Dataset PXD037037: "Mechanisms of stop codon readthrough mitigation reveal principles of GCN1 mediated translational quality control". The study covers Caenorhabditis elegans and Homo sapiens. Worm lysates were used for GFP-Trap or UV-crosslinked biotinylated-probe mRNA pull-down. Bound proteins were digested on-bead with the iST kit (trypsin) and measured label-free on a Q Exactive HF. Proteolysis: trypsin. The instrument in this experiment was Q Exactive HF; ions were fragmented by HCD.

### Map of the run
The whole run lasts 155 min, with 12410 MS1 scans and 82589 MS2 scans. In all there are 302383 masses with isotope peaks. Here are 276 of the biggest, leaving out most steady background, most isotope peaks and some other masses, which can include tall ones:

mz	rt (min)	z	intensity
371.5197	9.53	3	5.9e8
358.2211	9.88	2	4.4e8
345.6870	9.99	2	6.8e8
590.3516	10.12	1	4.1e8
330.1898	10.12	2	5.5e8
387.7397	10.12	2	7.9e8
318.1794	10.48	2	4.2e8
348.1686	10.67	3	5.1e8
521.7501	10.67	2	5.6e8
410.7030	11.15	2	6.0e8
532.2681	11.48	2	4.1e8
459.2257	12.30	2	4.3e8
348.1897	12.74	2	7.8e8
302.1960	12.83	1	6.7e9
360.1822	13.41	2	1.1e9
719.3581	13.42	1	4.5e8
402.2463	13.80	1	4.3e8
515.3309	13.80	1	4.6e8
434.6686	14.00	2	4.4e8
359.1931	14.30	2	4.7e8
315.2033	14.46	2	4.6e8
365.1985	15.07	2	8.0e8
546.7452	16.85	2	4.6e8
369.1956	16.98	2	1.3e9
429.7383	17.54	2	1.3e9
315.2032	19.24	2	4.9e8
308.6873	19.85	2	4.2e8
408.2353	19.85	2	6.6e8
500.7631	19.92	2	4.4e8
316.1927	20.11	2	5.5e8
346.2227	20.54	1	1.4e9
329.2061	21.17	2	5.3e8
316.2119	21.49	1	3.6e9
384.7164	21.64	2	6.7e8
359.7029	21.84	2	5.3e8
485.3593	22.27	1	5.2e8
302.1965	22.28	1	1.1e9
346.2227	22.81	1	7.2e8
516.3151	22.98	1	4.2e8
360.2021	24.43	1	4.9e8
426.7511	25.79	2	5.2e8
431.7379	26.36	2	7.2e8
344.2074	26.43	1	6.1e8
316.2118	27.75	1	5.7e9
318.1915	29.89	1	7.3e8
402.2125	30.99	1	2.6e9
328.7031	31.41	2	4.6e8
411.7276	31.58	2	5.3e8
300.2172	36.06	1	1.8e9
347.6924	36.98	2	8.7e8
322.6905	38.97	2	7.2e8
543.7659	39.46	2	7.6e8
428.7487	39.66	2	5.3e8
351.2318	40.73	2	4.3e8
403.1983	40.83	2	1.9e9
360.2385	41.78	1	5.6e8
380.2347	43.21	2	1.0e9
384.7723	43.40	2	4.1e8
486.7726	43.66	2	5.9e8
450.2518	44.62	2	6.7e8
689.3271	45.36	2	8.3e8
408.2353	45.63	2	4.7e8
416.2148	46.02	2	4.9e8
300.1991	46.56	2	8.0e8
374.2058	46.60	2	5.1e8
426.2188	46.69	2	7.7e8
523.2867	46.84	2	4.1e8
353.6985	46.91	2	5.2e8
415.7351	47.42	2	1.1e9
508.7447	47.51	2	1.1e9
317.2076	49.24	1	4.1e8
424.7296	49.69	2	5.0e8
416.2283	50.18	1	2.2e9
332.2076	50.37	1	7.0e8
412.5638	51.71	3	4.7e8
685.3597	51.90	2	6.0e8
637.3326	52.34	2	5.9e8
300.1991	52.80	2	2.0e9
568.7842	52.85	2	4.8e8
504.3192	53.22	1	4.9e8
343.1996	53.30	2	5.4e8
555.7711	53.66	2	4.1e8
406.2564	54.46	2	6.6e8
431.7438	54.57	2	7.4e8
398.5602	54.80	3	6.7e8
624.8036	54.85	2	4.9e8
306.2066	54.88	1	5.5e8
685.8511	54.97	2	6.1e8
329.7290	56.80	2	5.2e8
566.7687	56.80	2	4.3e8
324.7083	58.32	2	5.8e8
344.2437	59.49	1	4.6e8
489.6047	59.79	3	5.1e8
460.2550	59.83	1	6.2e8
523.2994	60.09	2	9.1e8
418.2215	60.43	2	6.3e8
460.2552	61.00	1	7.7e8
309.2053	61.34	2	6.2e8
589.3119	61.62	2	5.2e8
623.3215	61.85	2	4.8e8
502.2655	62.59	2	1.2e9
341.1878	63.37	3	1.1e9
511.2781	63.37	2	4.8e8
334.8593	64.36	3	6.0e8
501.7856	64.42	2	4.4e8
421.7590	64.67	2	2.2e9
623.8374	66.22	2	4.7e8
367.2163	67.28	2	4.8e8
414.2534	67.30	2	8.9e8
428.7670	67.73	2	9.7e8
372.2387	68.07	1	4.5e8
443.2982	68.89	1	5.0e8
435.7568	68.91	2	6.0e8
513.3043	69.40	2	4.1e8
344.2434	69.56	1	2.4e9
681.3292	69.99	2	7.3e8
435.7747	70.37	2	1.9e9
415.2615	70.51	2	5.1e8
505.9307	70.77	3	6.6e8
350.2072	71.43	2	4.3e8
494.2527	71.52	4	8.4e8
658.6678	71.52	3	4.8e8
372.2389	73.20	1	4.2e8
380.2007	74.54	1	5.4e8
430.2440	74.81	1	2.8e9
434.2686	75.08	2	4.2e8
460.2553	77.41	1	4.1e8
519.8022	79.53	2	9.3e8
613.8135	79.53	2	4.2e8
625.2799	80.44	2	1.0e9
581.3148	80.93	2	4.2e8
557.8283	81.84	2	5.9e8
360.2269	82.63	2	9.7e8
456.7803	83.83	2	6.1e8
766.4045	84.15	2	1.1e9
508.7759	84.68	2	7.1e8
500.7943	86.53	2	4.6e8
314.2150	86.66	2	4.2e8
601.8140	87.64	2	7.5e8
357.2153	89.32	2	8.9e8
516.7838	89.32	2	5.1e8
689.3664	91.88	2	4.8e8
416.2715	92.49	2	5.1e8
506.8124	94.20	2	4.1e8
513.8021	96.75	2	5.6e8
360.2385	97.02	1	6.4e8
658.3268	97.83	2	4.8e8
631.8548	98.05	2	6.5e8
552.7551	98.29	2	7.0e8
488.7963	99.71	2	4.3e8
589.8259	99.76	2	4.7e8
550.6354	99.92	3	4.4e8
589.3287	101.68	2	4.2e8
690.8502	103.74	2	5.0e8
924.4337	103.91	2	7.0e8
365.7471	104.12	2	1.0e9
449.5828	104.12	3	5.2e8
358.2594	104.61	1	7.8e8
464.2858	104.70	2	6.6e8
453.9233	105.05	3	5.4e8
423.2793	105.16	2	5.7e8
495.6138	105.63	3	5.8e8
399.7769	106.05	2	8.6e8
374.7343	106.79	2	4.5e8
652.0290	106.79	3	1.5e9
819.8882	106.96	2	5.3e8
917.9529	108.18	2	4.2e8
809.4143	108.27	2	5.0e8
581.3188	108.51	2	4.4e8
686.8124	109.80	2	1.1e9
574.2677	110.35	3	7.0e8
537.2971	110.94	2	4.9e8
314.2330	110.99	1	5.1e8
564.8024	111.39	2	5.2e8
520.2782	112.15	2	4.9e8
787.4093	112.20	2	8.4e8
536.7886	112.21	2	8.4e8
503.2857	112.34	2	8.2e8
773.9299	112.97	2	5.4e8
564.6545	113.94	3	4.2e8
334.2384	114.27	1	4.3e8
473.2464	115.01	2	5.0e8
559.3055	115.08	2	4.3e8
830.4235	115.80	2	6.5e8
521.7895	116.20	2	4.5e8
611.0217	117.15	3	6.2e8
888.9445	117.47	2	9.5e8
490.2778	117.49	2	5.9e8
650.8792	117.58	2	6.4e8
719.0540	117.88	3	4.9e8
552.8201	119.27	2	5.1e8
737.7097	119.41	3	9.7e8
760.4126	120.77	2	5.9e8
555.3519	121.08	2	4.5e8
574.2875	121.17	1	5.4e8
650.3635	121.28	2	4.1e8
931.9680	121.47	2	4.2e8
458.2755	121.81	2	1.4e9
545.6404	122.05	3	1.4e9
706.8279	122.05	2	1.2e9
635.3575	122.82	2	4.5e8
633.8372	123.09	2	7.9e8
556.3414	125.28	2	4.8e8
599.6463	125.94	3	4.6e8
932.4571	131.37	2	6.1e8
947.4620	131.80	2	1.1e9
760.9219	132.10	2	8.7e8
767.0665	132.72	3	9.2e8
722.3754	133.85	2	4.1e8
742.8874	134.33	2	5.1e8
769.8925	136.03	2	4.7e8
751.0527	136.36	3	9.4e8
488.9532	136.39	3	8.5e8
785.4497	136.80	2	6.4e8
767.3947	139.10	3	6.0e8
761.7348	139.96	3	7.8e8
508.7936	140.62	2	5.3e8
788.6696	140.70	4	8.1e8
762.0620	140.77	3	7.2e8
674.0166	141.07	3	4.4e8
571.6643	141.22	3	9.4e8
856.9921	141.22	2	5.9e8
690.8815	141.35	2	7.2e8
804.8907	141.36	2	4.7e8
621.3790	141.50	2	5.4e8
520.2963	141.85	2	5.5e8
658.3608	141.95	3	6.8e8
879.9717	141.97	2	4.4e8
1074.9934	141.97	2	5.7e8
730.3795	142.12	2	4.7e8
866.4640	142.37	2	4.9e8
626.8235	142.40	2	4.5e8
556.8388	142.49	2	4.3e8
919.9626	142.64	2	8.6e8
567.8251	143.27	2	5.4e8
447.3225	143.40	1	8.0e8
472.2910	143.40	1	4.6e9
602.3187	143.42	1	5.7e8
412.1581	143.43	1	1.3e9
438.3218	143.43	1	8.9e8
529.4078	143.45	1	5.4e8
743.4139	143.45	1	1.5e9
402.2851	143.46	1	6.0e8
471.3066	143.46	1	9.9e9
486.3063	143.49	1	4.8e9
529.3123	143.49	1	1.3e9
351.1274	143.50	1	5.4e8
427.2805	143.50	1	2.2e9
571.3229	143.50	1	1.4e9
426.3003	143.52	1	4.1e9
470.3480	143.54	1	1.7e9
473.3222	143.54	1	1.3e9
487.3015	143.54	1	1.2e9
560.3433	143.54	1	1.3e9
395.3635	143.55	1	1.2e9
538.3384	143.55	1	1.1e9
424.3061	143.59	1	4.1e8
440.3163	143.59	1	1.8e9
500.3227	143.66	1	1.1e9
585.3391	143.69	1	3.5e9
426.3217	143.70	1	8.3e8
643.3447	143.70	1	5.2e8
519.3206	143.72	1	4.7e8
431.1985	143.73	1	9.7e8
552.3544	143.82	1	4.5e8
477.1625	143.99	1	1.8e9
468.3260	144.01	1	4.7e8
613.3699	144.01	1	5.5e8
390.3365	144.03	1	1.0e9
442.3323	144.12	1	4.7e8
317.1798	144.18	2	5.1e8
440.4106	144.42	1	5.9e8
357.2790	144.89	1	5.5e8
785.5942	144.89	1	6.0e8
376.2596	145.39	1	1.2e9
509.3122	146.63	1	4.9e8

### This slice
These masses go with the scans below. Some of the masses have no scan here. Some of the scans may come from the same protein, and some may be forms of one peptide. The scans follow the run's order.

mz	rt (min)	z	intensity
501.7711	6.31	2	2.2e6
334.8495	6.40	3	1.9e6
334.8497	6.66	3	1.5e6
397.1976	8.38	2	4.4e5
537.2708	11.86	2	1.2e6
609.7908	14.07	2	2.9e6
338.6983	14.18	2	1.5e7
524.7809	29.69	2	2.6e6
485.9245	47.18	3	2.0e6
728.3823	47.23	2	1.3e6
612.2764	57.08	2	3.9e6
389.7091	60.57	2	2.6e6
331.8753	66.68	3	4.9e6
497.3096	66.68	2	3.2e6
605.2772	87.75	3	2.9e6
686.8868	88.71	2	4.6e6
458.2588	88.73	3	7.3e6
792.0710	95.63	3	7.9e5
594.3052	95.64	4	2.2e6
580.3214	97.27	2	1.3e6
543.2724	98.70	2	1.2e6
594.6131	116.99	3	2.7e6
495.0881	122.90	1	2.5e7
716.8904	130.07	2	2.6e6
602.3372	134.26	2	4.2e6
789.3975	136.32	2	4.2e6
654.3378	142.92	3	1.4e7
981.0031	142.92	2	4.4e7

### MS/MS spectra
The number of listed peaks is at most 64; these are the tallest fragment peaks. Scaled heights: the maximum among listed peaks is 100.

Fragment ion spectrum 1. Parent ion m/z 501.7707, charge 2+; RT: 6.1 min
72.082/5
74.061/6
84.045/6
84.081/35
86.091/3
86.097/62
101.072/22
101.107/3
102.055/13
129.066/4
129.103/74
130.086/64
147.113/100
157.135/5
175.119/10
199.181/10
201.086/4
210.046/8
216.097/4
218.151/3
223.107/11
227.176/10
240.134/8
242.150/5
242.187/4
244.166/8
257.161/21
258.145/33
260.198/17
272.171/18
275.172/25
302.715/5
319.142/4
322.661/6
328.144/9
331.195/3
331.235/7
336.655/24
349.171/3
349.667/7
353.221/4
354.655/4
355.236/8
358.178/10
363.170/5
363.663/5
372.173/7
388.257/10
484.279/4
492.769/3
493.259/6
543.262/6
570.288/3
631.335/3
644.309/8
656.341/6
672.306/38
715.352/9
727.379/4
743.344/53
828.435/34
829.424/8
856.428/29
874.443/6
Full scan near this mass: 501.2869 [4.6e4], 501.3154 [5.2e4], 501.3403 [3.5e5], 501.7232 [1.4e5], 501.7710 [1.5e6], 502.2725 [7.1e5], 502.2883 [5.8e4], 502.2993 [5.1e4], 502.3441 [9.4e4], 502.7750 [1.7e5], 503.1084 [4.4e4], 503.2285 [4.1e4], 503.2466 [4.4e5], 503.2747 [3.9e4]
Candidate: TNRGNEALK - 0.99
Ions assigned: y1+ +K at 147.113; y2+ +L at 260.198; y3+ +A at 331.235; y6+ +GNE at 631.335; b2+ +TN at 216.097; b5+ +RGN at 543.262; b6+ +E at 672.306; b6++ at 336.655; b7+ +A at 743.344; b7++ at 372.173; b8+ +L at 856.428; y1-H2O+ at 129.103; y1-NH3+ at 130.086; y2-H2O+ at 242.187; b6-NH3++ at 328.144; b7-H2O++ at 363.170; b7-NH3++ at 363.663; a1+ at 74.061; a6+ at 644.309; a7+ at 715.352; a8+ at 828.435; precursor-H2O++ at 492.769; precursor-NH3++ at 493.259; int. EA at 201.086; imm E-H2O at 84.045; imm K-NH3 at 84.081; imm L/I at 86.097; imm K at 101.107; imm E at 102.055

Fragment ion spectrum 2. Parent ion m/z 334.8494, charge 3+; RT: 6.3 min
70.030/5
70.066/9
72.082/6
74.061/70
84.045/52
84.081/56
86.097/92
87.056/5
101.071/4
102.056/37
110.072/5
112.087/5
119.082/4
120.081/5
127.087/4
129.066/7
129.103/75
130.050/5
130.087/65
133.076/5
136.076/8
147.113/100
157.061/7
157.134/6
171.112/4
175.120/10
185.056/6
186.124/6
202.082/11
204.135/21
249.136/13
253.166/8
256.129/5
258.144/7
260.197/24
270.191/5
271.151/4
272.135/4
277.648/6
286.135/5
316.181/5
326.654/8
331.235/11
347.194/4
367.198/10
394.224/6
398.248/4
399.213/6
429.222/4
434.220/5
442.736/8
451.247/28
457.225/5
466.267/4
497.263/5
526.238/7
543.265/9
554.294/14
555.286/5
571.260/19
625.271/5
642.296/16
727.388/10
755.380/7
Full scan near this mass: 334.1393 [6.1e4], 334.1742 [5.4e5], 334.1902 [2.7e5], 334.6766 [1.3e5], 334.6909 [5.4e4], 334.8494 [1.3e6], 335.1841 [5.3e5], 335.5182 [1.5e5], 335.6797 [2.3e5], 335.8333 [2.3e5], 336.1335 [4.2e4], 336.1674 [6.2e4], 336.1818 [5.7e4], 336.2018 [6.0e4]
The same neutral mass as scan 1, in a different charge state and at about the same time. Recurring here: that scan's b5+, y1+, y2+ and y3+.
Candidate: TNRGNEALK - 0.99
Ions assigned: y1+ +K at 147.113; y1++ at 74.061; y2+ +L at 260.197; y3+ +A at 331.235; y7++ at 394.224; y8++ +N at 451.247; b4+ at 429.222; b5+ +N at 543.265; b5++ at 272.135; y1-H2O+ at 129.103; y1-NH3+ at 130.087; y8-NH3++ at 442.736; b5-NH3+ at 526.238; int. NR at 271.151; imm E-H2O at 84.045; imm K-NH3 at 84.081; imm L/I at 86.097; imm N at 87.056; imm E at 102.056; imm R-NH3 at 112.087

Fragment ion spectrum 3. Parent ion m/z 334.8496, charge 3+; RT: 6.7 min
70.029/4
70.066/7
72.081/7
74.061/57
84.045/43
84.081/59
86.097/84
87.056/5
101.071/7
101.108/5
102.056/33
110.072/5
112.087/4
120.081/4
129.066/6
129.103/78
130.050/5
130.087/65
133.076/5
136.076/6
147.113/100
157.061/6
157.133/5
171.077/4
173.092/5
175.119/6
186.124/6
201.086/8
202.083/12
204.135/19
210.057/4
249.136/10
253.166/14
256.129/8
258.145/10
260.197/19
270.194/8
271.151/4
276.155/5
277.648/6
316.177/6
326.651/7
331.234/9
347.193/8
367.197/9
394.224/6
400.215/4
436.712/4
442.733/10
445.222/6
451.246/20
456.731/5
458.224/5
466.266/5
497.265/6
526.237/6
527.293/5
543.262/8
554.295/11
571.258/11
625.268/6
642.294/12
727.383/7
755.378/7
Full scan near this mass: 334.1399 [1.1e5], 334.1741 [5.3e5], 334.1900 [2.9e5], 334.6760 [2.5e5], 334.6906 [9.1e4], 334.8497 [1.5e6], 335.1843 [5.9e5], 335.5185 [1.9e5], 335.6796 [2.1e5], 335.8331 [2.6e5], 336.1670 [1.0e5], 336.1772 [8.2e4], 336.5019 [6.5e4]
The same neutral mass as scan 1, at another charge. The peaks in common include that scan's b5+, y1+, y2+ and y3+.
Candidate: TNRGNEALK - 0.99
Ions assigned: y1+ +K at 147.113; y1++ at 74.061; y2+ +L at 260.197; y3+ +A at 331.234; y6++ +GNE at 316.177; y7++ +R at 394.224; y8++ +N at 451.246; b5+ at 543.262; y1-H2O+ at 129.103; y1-NH3+ at 130.087; y8-NH3++ at 442.733; b5-NH3+ at 526.237; int. EA-CO at 173.092; int. EA at 201.086; int. NR at 271.151; imm E-H2O at 84.045; imm K-NH3 at 84.081; imm L/I at 86.097; imm N at 87.056; imm K at 101.108; imm E at 102.056; imm R-NH3 at 112.087

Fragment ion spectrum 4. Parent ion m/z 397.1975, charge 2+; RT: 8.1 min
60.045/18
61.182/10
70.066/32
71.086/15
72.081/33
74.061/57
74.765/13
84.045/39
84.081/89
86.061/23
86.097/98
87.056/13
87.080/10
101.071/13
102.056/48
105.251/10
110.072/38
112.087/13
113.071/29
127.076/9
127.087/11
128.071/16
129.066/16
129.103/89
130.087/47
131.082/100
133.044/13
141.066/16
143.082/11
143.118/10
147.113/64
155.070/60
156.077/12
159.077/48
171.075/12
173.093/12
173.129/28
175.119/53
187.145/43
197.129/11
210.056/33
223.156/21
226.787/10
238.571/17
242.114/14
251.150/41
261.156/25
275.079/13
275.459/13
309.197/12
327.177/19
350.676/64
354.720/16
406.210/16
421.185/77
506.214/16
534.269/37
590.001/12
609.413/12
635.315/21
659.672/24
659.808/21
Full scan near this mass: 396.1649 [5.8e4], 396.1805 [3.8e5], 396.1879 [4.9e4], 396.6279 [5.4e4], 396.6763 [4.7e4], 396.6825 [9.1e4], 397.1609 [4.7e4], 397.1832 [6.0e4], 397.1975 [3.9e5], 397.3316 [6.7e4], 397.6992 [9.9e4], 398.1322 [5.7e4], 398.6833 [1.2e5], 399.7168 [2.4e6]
Candidate: GTTIC[Carbamidomethyl]NK - 0.90
Ions assigned: y1+ +K at 147.113; y2+ +N at 261.156; y3+ +C[Carbamidomethyl] at 421.185; y4+ +I at 534.269; y5+ +T at 635.315; b2+ +GT at 159.077; y1-H2O+ at 129.103; y1-NH3+ at 130.087; b2-H2O+ at 141.066; b3-H2O+ at 242.114; a2+ at 131.082; imm T at 74.061; imm K-NH3 at 84.081; imm L/I at 86.097; imm N at 87.056; imm C(cam) at 133.044

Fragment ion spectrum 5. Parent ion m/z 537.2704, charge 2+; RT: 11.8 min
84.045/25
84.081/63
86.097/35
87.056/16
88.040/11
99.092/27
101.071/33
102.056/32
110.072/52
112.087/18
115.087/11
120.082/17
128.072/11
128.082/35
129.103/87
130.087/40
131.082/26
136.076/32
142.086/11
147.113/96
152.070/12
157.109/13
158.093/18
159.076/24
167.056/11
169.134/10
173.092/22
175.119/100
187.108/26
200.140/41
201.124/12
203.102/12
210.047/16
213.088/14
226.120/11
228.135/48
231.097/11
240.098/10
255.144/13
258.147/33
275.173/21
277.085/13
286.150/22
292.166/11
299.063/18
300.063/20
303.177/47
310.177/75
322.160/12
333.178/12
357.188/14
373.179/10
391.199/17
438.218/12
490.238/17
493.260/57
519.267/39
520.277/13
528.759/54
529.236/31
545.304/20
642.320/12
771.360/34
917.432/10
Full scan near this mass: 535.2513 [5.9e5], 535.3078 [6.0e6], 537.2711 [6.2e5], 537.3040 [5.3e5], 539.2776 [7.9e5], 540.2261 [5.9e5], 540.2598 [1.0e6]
Candidate: REQDLEQR - 0.99
Ions assigned: y1+ +R at 175.119; y2+ +Q at 303.177; y4+ +LE at 545.304; y7+ +EQD at 917.432; b2+ +RE at 286.150; b4+ +QD at 529.236; b5+ +L at 642.320; b6+ +E at 771.360; y1-H2O+ at 157.109; y1-NH3+ at 158.093; precursor-NH3++ at 528.759; imm E-H2O at 84.045; imm L/I at 86.097; imm D at 88.040; imm Q at 101.071; imm E at 102.056; imm R-NH3 at 112.087

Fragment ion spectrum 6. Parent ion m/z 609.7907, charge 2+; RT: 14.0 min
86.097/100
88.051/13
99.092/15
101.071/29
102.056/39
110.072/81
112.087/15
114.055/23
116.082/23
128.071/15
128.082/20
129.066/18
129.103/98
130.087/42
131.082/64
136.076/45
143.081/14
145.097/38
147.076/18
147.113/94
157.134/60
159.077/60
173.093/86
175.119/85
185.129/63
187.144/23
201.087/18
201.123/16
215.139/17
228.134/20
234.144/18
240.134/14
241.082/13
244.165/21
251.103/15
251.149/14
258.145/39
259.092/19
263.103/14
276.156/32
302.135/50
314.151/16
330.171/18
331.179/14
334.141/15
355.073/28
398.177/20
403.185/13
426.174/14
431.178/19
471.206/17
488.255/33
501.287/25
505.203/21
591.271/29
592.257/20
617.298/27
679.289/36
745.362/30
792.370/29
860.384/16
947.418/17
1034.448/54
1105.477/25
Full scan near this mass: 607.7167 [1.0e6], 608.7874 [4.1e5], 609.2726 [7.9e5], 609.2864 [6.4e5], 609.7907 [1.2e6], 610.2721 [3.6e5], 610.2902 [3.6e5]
Candidate: IASSDQEANQR - 0.99
Ions assigned: y1+ +R at 175.119; y4+ +ANQ at 488.255; y5+ +E at 617.298; y6+ +Q at 745.362; y7+ +D at 860.384; y8+ +S at 947.418; y9+ +S at 1034.448; y10+ +A at 1105.477; b2+ +IA at 185.129; a2+ at 157.134; a3+ at 244.165; imm L/I at 86.097; imm Q at 101.071; imm E at 102.056; imm R-NH3 at 112.087

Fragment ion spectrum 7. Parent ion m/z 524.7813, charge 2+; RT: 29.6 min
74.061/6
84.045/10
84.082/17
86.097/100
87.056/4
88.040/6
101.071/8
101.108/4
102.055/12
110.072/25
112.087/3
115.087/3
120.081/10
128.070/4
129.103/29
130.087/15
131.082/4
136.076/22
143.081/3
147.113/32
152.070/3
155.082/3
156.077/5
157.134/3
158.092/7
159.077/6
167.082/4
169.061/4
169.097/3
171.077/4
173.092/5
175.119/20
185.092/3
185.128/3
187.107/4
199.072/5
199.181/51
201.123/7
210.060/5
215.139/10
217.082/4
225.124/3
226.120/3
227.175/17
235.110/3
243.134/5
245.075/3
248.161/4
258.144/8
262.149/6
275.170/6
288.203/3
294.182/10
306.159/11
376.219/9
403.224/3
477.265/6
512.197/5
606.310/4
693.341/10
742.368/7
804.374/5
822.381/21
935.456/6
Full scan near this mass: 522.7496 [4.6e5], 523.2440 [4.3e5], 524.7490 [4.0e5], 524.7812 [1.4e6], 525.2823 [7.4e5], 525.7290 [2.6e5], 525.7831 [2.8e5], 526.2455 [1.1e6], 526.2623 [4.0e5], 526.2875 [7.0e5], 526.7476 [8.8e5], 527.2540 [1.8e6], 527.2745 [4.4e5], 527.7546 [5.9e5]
Candidate: LLESETTQK - 0.99
Ions assigned: y1+ +K at 147.113; y2+ +Q at 275.170; y3+ +T at 376.219; y4+ +T at 477.265; y5+ +E at 606.310; y6+ +S at 693.341; y7+ +E at 822.381; y8+ +L at 935.456; b2+ +LL at 227.175; y1-H2O+ at 129.103; y1-NH3+ at 130.087; y2-NH3+ at 258.144; y7-H2O+ at 804.374; a2+ at 199.181; int. ES-H2O at 199.072; int. LE-CO at 215.139; int. ES at 217.082; int. LE-H2O at 225.124; int. LE at 243.134; imm T at 74.061; imm E-H2O at 84.045; imm K-NH3 at 84.082; imm L/I at 86.097; imm Q at 101.071; imm K at 101.108; imm E at 102.055

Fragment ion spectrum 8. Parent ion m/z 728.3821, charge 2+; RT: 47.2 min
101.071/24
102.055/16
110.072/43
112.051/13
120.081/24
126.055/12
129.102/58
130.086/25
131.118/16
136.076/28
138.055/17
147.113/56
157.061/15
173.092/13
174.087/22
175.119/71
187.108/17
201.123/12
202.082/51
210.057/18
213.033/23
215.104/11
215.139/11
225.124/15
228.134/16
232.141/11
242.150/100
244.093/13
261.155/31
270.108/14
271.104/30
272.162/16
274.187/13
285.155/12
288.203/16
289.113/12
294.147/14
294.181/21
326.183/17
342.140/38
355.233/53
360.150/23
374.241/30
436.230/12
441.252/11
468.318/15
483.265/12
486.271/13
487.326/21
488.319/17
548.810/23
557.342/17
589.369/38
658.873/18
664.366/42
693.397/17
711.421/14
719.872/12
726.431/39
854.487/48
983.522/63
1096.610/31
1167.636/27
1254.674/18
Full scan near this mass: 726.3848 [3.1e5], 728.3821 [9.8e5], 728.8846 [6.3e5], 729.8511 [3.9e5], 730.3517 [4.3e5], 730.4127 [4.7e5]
Candidate: NSSALEQHTTIVR - 0.99
Ions assigned: y1+ +R at 175.119; y2+ +V at 274.187; y4+ +TI at 488.319; y5+ +T at 589.369; y6+ +H at 726.431; y7+ +Q at 854.487; y8+ +E at 983.522; y9+ +L at 1096.610; y9++ at 548.810; y10+ +A at 1167.636; y11+ +S at 1254.674; b2+ +NS at 202.082; b3+ +S at 289.113; b4+ +A at 360.150; y8-H2O++ at 483.265; b3-H2O+ at 271.104; b4-H2O+ at 342.140; a2+ at 174.087; precursor-NH3++ at 719.872; int. SAL at 272.162; imm Q at 101.071; imm E at 102.055; imm H at 110.072

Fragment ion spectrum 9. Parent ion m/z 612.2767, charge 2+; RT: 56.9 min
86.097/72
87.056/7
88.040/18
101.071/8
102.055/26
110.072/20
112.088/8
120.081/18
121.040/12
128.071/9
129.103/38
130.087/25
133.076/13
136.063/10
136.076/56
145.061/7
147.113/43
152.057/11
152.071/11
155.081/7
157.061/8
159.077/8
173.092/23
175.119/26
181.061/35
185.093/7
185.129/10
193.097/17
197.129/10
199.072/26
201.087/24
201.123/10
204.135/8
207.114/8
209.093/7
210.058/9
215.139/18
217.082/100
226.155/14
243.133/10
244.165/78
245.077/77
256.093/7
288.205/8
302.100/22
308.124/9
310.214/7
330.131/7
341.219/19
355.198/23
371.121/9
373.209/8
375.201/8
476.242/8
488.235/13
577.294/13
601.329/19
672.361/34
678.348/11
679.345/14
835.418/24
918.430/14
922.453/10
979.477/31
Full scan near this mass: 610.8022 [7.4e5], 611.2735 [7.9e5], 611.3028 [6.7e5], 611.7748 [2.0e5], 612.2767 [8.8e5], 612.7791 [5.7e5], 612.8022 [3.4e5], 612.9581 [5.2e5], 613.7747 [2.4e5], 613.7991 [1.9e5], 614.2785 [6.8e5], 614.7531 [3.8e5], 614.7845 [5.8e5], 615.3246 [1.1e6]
Candidate: DEGSYALDEPK - 0.99
Ions assigned: y1+ +K at 147.113; y2+ +P at 244.165; y3+ +E at 373.209; y4+ +D at 488.235; y6+ +AL at 672.361; y7+ +Y at 835.418; y8+ +S at 922.453; y9+ +G at 979.477; b2+ +DE at 245.077; b3+ +G at 302.100; y1-H2O+ at 129.103; y1-NH3+ at 130.087; y2-H2O+ at 226.155; y3-H2O+ at 355.198; b4-H2O+ at 371.121; a1+ at 88.040; a2+ at 217.082; int. GS at 145.061; int. AL at 185.129; int. GSY at 308.124; imm L/I at 86.097; imm E at 102.055; imm Y at 136.076

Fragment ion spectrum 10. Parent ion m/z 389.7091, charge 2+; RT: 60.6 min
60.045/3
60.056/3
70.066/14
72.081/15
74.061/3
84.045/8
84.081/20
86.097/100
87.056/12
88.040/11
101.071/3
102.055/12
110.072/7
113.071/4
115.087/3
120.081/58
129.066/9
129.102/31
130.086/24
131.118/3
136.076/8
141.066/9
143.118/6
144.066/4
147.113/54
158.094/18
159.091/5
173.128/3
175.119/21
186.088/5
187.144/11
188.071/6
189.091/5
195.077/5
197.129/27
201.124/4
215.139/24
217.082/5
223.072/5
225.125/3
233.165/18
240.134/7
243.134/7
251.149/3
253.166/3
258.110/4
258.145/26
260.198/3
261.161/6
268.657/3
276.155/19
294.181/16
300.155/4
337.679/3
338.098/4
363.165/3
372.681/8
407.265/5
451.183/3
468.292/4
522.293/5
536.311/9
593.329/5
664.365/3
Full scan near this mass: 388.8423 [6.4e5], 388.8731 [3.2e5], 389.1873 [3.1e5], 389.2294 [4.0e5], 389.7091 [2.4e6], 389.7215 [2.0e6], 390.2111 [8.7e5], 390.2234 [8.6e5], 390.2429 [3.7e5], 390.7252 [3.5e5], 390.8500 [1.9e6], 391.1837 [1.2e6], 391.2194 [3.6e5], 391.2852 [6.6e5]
Candidate: NAADLFK - 0.95
Ions assigned: y1+ +K at 147.113; y2+ +F at 294.181; y3+ +L at 407.265; y4+ +D at 522.293; y5+ +A at 593.329; y6+ +A at 664.365; b2+ +NA at 186.088; y1-H2O+ at 129.102; y1-NH3+ at 130.086; a1+ at 87.056; a2+ at 158.094; int. LF-CO at 233.165; int. AAD at 258.110; int. LF at 261.161; int. ADL at 300.155; imm K-NH3 at 84.081; imm L/I at 86.097; imm D at 88.040; imm F at 120.081

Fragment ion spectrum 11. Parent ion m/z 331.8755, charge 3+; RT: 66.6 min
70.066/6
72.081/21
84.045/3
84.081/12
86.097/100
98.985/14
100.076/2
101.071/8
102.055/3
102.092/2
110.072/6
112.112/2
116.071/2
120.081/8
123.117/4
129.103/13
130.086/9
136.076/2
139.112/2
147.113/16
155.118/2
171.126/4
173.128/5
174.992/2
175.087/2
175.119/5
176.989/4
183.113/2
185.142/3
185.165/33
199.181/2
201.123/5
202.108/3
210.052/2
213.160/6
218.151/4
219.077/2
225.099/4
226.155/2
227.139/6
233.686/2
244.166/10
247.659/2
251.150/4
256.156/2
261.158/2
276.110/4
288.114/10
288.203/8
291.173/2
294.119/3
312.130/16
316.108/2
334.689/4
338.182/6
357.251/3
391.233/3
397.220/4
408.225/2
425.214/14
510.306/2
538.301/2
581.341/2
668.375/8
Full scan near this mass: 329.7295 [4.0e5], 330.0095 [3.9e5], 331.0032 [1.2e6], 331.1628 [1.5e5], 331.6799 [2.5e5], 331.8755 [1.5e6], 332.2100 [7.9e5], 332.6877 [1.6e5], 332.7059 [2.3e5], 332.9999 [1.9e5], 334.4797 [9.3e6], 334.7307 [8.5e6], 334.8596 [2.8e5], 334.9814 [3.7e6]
Candidate: LVLSSHLPK - 0.99
Ions assigned: y1+ +K at 147.113; y2+ +P at 244.166; y3+ +L at 357.251; y4++ +H at 247.659; y5+ +S at 581.341; y5++ at 291.173; y6+ +S at 668.375; y6++ at 334.689; y7++ +L at 391.233; y7+++ at 261.158; b2+ +LV at 213.160; y1-H2O+ at 129.103; y1-NH3+ at 130.086; y2-H2O+ at 226.155; y2-NH3+ at 227.139; a2+ at 185.165; int. LS-CO at 173.128; int. LS-H2O at 183.113; int. LS at 201.123; int. SH at 225.099; int. HL at 251.150; int. SSH-H2O at 294.119; int. SSH at 312.130; int. SHL at 338.182; int. LSSH at 425.214; imm P at 70.066; imm V at 72.081; imm K-NH3 at 84.081; imm L/I at 86.097; imm H at 110.072

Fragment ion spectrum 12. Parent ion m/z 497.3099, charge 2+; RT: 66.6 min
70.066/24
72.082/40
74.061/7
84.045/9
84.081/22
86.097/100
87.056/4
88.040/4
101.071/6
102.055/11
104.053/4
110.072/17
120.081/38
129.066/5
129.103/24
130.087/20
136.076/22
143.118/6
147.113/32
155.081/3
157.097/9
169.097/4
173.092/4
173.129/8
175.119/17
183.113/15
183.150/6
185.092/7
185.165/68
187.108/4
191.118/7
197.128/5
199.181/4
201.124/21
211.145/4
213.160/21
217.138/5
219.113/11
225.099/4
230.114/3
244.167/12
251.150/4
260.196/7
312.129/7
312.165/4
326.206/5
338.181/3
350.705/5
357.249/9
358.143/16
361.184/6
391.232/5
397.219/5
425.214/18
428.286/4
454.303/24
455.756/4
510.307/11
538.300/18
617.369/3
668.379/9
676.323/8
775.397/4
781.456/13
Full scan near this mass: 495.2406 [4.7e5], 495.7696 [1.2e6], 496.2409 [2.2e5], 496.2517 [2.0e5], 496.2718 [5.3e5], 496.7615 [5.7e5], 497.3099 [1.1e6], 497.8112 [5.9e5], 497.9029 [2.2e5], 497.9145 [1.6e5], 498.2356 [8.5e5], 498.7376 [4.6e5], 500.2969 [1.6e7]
The same neutral mass as scan 11, in a different charge state and at about the same time. Shared peaks include that scan's b2+, y1+, y2+, y3+, y6+ and y7++.
Candidate: LVLSSHLPK - 0.95
Ions assigned: y1+ +K at 147.113; y2+ +P at 244.167; y3+ +L at 357.249; y6+ +SSH at 668.379; y7+ +L at 781.456; y7++ at 391.232; b2+ +LV at 213.160; y1-H2O+ at 129.103; y1-NH3+ at 130.087; a2+ at 185.165; int. LS-CO at 173.129; int. LS-H2O at 183.113; int. LP-CO at 183.150; int. LS at 201.124; int. LP at 211.145; int. SH at 225.099; int. HL at 251.150; int. SSH at 312.129; int. SHL at 338.181; int. LSSH at 425.214; imm P at 70.066; imm V at 72.082; imm K-NH3 at 84.081; imm L/I at 86.097; imm H at 110.072

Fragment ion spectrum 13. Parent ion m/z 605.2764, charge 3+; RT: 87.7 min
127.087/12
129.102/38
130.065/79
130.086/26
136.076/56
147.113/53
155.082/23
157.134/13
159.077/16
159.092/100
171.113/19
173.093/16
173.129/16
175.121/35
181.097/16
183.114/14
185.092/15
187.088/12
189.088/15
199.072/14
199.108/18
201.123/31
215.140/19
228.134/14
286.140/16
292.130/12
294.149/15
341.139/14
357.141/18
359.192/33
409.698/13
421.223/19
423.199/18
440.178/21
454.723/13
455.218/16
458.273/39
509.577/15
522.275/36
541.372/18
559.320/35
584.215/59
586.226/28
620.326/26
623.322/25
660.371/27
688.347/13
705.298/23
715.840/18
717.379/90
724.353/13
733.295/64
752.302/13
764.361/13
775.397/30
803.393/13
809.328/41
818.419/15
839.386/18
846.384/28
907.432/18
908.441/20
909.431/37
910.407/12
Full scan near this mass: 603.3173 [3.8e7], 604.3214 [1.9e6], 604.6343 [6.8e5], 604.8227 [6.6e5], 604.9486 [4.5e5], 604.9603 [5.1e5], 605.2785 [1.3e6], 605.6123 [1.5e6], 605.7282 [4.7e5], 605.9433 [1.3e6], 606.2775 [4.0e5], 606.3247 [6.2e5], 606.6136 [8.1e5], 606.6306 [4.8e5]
Candidate: M[Oxidation]SHVDFLEDTTTVM[Oxidation]R - 0.99
Ions assigned: y1+ +R at 175.121; y3+ +VM[Oxidation] at 421.223; y4+ +T at 522.275; y5+ +T at 623.322; y6+ +T at 724.353; y7+ +D at 839.386; b5+ at 586.226; b6+ +F at 733.295; b7+ +L at 846.384; y4-CH4SO+ at 458.273; y5-CH4SO+ at 559.320; y6-CH4SO+ at 660.371; y7-CH4SO+ at 775.397

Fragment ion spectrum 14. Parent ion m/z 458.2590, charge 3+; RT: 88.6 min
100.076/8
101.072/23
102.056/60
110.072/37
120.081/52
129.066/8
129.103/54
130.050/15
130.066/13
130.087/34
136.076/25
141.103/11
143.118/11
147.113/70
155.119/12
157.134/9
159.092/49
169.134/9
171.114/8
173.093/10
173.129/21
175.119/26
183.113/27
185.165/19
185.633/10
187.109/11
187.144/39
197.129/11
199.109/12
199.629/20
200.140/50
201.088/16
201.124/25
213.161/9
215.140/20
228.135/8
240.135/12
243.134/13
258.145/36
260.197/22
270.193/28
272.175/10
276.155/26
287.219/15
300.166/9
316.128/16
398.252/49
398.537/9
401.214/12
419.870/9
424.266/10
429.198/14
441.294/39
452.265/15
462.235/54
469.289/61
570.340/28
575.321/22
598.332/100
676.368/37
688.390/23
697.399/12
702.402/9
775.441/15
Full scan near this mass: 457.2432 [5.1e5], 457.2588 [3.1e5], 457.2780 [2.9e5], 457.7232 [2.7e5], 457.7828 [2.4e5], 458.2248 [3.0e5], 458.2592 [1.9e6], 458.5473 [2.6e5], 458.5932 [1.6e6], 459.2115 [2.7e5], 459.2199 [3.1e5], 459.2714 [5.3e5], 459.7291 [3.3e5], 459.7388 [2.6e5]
Candidate: RIQAEVTLWEK - 0.99
Ions assigned: y1+ +K at 147.113; y2+ +E at 276.155; y3+ +W at 462.235; y4+ +L at 575.321; y5+ +T at 676.368; y6+ +V at 775.441; b2+ +RI at 270.193; b3+ +Q at 398.252; b3++ at 199.629; b4+ +A at 469.289; b5+ +E at 598.332; b6+ +V at 697.399; y1-H2O+ at 129.103; y1-NH3+ at 130.087; y2-H2O+ at 258.145; b4-NH3+ at 452.265; a4+ at 441.294; a5+ at 570.340; int. AE-CO at 173.093; int. VT-CO at 173.129; int. VT-H2O at 183.113; int. TL-CO at 187.144; int. TL-H2O at 197.129; int. AE at 201.088; int. VT at 201.124; int. TL at 215.140; int. WE at 316.128; imm Q at 101.072; imm E at 102.056; imm W at 159.092

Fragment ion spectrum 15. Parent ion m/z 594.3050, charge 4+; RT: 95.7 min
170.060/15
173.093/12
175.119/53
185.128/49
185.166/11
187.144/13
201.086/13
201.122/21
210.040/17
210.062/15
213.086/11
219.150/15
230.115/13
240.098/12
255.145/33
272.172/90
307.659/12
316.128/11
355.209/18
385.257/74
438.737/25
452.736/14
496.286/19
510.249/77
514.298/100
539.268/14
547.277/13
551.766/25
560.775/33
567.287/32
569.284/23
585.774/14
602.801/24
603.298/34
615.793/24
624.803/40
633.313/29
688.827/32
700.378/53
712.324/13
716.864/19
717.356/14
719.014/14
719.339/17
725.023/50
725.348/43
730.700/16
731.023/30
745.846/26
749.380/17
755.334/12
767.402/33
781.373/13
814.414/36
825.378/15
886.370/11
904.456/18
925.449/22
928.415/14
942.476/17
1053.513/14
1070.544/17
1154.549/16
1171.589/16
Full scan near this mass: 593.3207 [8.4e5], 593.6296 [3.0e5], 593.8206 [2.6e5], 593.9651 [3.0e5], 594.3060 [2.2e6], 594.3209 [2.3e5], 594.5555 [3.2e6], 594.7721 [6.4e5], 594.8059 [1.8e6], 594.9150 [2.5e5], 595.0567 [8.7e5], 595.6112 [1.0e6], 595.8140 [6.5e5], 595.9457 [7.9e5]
Candidate: LAPTRPDLSHDTQQNWEIPR - 0.99
Ions assigned: y1+ +R at 175.119; y2+ +P at 272.172; y3+ +I at 385.257; y4+ +E at 514.298; y5+ +W at 700.378; y6+ +N at 814.414; y7+ +Q at 942.476; y8+ +Q at 1070.544; y9+ +T at 1171.589; y18+++ at 730.700; b2+ +LA at 185.128; b13++ at 716.864; y2-NH3+ at 255.145; y4-H2O+ at 496.286; y7-NH3+ at 925.449; y8-NH3+ at 1053.513; y9-NH3+ at 1154.549; int. PTR at 355.209; int. PTRPD at 567.287

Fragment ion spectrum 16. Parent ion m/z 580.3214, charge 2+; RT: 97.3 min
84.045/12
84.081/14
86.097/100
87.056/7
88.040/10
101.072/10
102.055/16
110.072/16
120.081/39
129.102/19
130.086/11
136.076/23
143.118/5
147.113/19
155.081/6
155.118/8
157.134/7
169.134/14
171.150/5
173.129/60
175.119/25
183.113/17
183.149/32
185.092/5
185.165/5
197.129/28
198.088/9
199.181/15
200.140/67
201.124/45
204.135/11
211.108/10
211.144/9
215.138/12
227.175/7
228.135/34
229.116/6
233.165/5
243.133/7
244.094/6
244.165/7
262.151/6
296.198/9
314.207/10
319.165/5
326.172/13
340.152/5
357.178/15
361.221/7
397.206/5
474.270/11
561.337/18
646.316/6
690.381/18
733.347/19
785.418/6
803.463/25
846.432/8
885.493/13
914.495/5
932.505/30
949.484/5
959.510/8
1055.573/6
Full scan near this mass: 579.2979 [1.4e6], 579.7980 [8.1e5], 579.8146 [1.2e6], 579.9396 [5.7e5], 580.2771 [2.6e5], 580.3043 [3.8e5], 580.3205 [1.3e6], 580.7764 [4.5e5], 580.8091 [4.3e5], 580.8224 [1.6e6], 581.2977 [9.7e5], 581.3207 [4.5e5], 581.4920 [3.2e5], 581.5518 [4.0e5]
Candidate: NLELETVVSR - 0.99
Ions assigned: y1+ +R at 175.119; y2+ +S at 262.151; y3+ +V at 361.221; y5+ +TV at 561.337; y6+ +E at 690.381; y7+ +L at 803.463; y8+ +E at 932.505; b2+ +NL at 228.135; b3+ +E at 357.178; y8-H2O+ at 914.495; b2-NH3+ at 211.108; b3-NH3+ at 340.152; a1+ at 87.056; a2+ at 200.140; imm E-H2O at 84.045; imm L/I at 86.097; imm E at 102.055

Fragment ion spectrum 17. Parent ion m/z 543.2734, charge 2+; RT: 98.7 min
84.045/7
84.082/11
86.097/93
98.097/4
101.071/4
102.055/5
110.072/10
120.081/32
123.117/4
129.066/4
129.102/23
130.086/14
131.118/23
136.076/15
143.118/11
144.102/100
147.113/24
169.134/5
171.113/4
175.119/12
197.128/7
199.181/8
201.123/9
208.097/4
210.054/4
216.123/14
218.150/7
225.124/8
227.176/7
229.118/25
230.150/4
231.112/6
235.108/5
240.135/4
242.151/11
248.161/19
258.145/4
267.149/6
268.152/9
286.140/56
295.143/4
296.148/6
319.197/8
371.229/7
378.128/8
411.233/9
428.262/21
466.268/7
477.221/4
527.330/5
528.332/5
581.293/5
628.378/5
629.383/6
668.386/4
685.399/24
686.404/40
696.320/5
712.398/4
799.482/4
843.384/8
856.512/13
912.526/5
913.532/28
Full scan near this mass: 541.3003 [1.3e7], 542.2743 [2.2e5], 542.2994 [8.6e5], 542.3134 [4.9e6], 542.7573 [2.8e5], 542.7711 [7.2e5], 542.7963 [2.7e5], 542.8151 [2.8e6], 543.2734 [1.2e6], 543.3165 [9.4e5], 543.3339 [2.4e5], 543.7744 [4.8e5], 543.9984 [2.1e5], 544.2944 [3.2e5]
Candidate: LQFDDFTAK at M+1 - 0.99
Ions assigned: y1+ +K at 147.113; y2+ +A at 218.150; y3+ +T at 319.197; y4+ +F at 466.268; y5+ +D at 581.293; y6+ +D at 696.320; y7+ +F at 843.384; b2+ +LQ at 242.151; y1-H2O+ at 129.102; y1-NH3+ at 130.086; y2-NH3+ at 201.123; y8-H2O++ at 477.221; b2-NH3+ at 225.124; int. FDD at 378.128; imm Q-NH3 at 84.045; imm K-NH3 at 84.082; imm L/I at 86.097; imm Q at 101.071; imm F at 120.081

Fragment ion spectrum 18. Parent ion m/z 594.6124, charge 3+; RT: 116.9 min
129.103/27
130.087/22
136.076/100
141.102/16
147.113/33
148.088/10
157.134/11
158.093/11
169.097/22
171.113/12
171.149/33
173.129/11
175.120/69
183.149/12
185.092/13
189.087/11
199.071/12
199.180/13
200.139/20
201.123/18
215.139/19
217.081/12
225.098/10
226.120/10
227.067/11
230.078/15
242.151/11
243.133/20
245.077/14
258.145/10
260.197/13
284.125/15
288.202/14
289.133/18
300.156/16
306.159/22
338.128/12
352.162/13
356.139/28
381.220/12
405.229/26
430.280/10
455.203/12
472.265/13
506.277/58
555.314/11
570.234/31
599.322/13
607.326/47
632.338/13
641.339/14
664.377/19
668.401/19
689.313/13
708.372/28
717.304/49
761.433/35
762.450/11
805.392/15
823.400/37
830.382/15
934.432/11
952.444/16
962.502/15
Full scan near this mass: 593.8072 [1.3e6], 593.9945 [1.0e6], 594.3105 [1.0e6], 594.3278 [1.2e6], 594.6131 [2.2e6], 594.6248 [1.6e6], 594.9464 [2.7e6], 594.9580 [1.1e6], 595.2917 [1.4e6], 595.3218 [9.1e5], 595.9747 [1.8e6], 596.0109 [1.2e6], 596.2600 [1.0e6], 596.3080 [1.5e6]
Candidate: MSHVDFLEDTTTVMR - 0.99
Ions assigned: y1+ +R at 175.120; y2+ +M at 306.159; y3+ +V at 405.229; y4+ +T at 506.277; y5+ +T at 607.326; y6+ +T at 708.372; y7+ +D at 823.400; y8+ +E at 952.444; b3+ +MSH at 356.139; b4+ +V at 455.203; b5+ +D at 570.234; b6+ +F at 717.304; b7+ +L at 830.382; b12++ at 689.313; y1-NH3+ at 158.093; y2-NH3+ at 289.133; y7-H2O+ at 805.392; y8-H2O+ at 934.432; b3-H2O+ at 338.128; int. HVD at 352.162

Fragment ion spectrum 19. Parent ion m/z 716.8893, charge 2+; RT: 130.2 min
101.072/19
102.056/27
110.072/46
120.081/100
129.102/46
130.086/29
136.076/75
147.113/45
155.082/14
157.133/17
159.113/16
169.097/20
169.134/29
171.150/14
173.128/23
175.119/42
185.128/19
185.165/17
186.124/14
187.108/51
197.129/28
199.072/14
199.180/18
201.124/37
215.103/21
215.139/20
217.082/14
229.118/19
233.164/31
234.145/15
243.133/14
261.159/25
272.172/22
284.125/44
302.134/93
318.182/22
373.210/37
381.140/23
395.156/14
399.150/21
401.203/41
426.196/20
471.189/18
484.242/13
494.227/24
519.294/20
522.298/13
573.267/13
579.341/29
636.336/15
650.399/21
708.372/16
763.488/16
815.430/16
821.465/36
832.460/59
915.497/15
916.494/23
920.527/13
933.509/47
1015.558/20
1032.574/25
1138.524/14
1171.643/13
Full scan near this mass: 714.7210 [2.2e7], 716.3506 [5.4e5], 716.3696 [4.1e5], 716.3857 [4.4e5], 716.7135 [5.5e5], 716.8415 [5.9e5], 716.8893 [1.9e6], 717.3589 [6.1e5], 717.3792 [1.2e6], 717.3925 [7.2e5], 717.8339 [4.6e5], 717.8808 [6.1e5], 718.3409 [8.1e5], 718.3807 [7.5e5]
Candidate: VSDVVTPVNDFLK - 0.99
Ions assigned: y1+ +K at 147.113; y4+ +DFL at 522.298; y5+ +N at 636.336; y7+ +PV at 832.460; y8+ +T at 933.509; y9+ +V at 1032.574; b2+ +VS at 187.108; b3+ +D at 302.134; b4+ +V at 401.203; y1-H2O+ at 129.102; y1-NH3+ at 130.086; y7-NH3+ at 815.430; y8-H2O+ at 915.497; b2-H2O+ at 169.097; b3-H2O+ at 284.125; a2+ at 159.113; a4+ at 373.210; precursor-NH3++ at 708.372; int. PVND at 426.196; int. PVNDF at 573.267; imm F at 120.081

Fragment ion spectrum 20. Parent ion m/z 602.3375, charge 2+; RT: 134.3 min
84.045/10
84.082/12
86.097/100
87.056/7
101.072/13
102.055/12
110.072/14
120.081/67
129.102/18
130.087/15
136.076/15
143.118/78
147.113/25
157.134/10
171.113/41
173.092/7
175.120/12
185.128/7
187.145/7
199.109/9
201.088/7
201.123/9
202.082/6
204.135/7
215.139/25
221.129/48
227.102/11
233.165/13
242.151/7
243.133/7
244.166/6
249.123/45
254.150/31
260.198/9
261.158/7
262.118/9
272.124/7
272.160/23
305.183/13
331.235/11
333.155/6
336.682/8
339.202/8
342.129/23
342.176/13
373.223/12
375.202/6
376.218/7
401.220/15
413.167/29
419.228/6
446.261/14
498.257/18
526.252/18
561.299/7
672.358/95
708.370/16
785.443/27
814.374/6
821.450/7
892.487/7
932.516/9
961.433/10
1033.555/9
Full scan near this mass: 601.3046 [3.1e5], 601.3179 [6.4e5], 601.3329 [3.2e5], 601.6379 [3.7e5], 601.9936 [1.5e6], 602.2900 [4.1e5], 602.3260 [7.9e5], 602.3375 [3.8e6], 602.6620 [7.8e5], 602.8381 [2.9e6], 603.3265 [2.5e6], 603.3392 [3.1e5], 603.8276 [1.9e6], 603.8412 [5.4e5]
Candidate: GITFLPEDALK - 0.99
Ions assigned: y1+ +K at 147.113; y2+ +L at 260.198; y3+ +A at 331.235; y4+ +D at 446.261; y6+ +PE at 672.358; y6++ at 336.682; y7+ +L at 785.443; y8+ +F at 932.516; y9+ +T at 1033.555; b2+ +GI at 171.113; b3+ +T at 272.160; b4+ +F at 419.228; y1-H2O+ at 129.102; y1-NH3+ at 130.087; b3-H2O+ at 254.150; b4-H2O+ at 401.220; a2+ at 143.118; a3+ at 244.166; int. AL-CO at 157.134; int. AL at 185.128; int. IT-CO at 187.145; int. PE-CO at 199.109; int. IT at 215.139; int. TF-CO at 221.129; int. PE at 227.102; int. FL-CO at 233.165; int. TF at 249.123; int. FL at 261.158; int. PED at 342.129; int. PEDA at 413.167; int. PEDAL at 526.252; imm E-H2O at 84.045; imm K-NH3 at 84.082; imm L/I at 86.097; imm E at 102.055; imm F at 120.081

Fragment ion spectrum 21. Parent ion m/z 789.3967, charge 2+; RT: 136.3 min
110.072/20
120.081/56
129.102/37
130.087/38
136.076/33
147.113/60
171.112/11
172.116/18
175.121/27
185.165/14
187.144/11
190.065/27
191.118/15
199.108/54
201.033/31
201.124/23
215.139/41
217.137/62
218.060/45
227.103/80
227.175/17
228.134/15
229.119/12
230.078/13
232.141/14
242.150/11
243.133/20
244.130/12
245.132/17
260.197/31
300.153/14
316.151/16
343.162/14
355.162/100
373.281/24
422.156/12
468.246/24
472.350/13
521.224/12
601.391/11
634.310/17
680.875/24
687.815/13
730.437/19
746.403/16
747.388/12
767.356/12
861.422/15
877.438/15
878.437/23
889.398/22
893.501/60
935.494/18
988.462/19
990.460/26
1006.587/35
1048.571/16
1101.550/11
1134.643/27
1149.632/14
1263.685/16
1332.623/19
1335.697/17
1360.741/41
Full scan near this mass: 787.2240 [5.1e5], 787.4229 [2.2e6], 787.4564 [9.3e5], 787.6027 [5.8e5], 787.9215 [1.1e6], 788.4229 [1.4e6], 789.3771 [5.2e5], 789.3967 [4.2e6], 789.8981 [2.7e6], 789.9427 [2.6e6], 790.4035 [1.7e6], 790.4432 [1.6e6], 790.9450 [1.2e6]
Candidate: GC[Carbamidomethyl]PEQIYEEVLLK - 0.99
Ions assigned: y1+ +K at 147.113; y2+ +L at 260.197; y3+ +L at 373.281; y4+ +V at 472.350; y5+ +E at 601.391; y6+ +E at 730.437; y7+ +Y at 893.501; y8+ +I at 1006.587; y9+ +Q at 1134.643; y10+ +E at 1263.685; y11+ +P at 1360.741; y11++ at 680.875; b2+ +GC[Carbamidomethyl] at 218.060; y1-H2O+ at 129.102; y1-NH3+ at 130.087; a2+ at 190.065; int. PEQ at 355.162; int. YEE at 422.156; int. PEQI at 468.246; int. YEEV at 521.224; imm Y at 136.076

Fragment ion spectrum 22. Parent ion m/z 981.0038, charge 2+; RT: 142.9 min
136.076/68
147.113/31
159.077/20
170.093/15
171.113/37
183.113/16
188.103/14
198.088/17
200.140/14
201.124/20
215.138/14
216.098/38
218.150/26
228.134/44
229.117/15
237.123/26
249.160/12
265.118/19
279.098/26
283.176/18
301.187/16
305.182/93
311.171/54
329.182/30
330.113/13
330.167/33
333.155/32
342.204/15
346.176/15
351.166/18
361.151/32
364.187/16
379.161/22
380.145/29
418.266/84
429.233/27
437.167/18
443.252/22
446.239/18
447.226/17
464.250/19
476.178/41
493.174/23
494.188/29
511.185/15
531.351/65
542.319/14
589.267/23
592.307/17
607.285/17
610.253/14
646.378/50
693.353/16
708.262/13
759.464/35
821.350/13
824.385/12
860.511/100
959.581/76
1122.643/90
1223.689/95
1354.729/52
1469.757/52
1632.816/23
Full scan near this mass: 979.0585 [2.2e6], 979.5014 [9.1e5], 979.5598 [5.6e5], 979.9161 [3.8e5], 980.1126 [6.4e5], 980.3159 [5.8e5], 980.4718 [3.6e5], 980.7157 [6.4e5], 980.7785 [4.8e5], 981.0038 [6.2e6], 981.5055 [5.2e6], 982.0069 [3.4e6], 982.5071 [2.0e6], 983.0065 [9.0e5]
Candidate: IGGTYDMTYVTLDILSAK - 0.99
Ions assigned: y1+ +K at 147.113; y2+ +A at 218.150; y3+ +S at 305.182; y4+ +L at 418.266; y5+ +I at 531.351; y6+ +D at 646.378; y7+ +L at 759.464; y8+ +T at 860.511; y9+ +V at 959.581; y10+ +Y at 1122.643; y11+ +T at 1223.689; y12+ +M at 1354.729; y13+ +D at 1469.757; y14+ +Y at 1632.816; b2+ +IG at 171.113; b3+ +G at 228.134; b4+ +T at 329.182; y2-NH3+ at 201.124; b4-H2O+ at 311.171; b6-H2O+ at 589.267; b8-H2O+ at 821.350; a3+ at 200.140; a4+ at 301.187; int. GT at 159.077; int. GGT-H2O at 198.088; int. TL at 215.138; int. GGT at 216.098; int. LD at 229.117; int. TY-CO at 237.123; int. TY at 265.118; int. YD at 279.098; int. TLD at 330.167; int. LDI at 342.204; int. TYV-H2O at 346.176; int. TYV at 364.187; int. GGTY at 379.161; int. TYD at 380.145; int. VTLD at 429.233; int. GTYD at 437.167; int. TLDI at 443.252; int. TYDM at 511.185; imm Y at 136.076

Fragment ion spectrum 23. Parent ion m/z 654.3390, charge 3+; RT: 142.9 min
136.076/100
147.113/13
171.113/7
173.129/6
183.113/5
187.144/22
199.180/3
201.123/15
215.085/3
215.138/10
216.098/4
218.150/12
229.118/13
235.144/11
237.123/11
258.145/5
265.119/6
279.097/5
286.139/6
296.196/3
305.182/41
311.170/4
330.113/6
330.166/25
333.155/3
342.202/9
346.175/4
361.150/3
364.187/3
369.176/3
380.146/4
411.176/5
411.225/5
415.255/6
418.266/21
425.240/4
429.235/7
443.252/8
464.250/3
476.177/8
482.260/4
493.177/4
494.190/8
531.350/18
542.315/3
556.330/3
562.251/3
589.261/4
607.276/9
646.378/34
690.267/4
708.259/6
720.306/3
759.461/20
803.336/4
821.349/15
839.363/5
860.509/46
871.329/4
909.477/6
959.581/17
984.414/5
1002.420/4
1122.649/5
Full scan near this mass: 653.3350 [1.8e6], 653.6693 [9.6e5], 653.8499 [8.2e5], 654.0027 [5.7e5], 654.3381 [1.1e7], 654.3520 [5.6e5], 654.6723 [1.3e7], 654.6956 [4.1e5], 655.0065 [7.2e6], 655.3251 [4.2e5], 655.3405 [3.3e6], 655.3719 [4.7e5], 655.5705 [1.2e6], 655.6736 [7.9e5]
Same neutral mass as scan 22, in a different charge state and at about the same time. Shared peaks include that scan's y3+, y4+, y5+, y6+, y7+, y8+, y9+ and y10+.
Candidate: IGGTYDMTYVTLDILSAK - 0.99
Ions assigned: y1+ +K at 147.113; y2+ +A at 218.150; y3+ +S at 305.182; y4+ +L at 418.266; y5+ +I at 531.350; y6+ +D at 646.378; y7+ +L at 759.461; y8+ +T at 860.509; y9+ +V at 959.581; y10+ +Y at 1122.649; b2+ +IG at 171.113; b6+ at 607.276; b8+ +MT at 839.363; b9+ +Y at 1002.420; y2-NH3+ at 201.123; b4-H2O+ at 311.170; b6-H2O+ at 589.261; b7-H2O+ at 720.306; b8-H2O+ at 821.349; b9-H2O+ at 984.414; int. TL-CO at 187.144; int. TL at 215.138; int. GGT at 216.098; int. LD at 229.118; int. TY-CO at 237.123; int. TY at 265.119; int. YD at 279.097; int. TLD at 330.166; int. LDI at 342.202; int. TYV-H2O at 346.175; int. TYV at 364.187; int. TYD at 380.146; int. VTLD at 429.235; int. TLDI at 443.252; imm Y at 136.076

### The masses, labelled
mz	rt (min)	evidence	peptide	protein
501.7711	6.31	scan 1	TNRGNEALK	rpl-13A
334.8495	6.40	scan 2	TNRGNEALK	rpl-13A
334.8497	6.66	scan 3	TNRGNEALK	rpl-13A
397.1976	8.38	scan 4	GTTIC[Carbamidomethyl]NK	ttr-15
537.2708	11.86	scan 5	REQDLEQR	npp-21
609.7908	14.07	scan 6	IASSDQEANQR	npp-21
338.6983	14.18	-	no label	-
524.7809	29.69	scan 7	LLESETTQK	npp-21
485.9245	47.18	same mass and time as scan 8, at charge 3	NSSALEQHTTIVR	npp-21
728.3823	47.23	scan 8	NSSALEQHTTIVR	npp-21
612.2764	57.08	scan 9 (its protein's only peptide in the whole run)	DEGSYALDEPK	sdn-1 (rests on one peptide)
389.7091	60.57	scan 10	NAADLFK	npp-21
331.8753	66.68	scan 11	LVLSSHLPK	src-1
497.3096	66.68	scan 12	LVLSSHLPK	src-1
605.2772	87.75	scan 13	M[Oxidation]SHVDFLEDTTTVM[Oxidation]R	cup-5
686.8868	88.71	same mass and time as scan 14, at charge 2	RIQAEVTLWEK	ttr-15
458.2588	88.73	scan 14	RIQAEVTLWEK	ttr-15
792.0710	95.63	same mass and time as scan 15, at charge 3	LAPTRPDLSHDTQQNWEIPR	src-1
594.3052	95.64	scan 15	LAPTRPDLSHDTQQNWEIPR	src-1
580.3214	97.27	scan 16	NLELETVVSR	npp-21
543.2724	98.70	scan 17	LQFDDFTAK at M+1	npp-21
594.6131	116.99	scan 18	MSHVDFLEDTTTVMR	cup-5
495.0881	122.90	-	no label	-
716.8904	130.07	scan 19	VSDVVTPVNDFLK	rme-6
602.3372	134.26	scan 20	GITFLPEDALK	cup-5
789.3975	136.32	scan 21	GC[Carbamidomethyl]PEQIYEEVLLK	src-1
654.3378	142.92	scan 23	IGGTYDMTYVTLDILSAK	ttr-15
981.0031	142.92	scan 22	IGGTYDMTYVTLDILSAK	ttr-15

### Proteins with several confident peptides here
- Scans 4, 14, 22 and 23: 3 peptides of Transthyretin-like protein 15 (ttr-15, Q22288). These scans cover residues 28-34, 36-46 and 108-125 of its 130 residues.
- Scans 5, 6, 7, 8, 10, 16 and 17: 7 peptides of TPR_MLP1_2 domain-containing protein (npp-21, Q5WRT9). These scans cover residues 91-100, 279-285, 633-640, 897-905, 1020-1032, 1264-1274 and 1363-1371 of its 1970 residues.
- Scans 11, 12, 15 and 21: 3 peptides of Tyrosine protein-kinase src-1 (src-1, G5EE56). These scans cover residues 151-159, 240-259 and 486-498 of its 533 residues.
- Scans 13, 18 and 20: 2 peptides of CUP-5L (cup-5, Q8T666). These scans cover residues 96-110 and 242-252 of its 668 residues.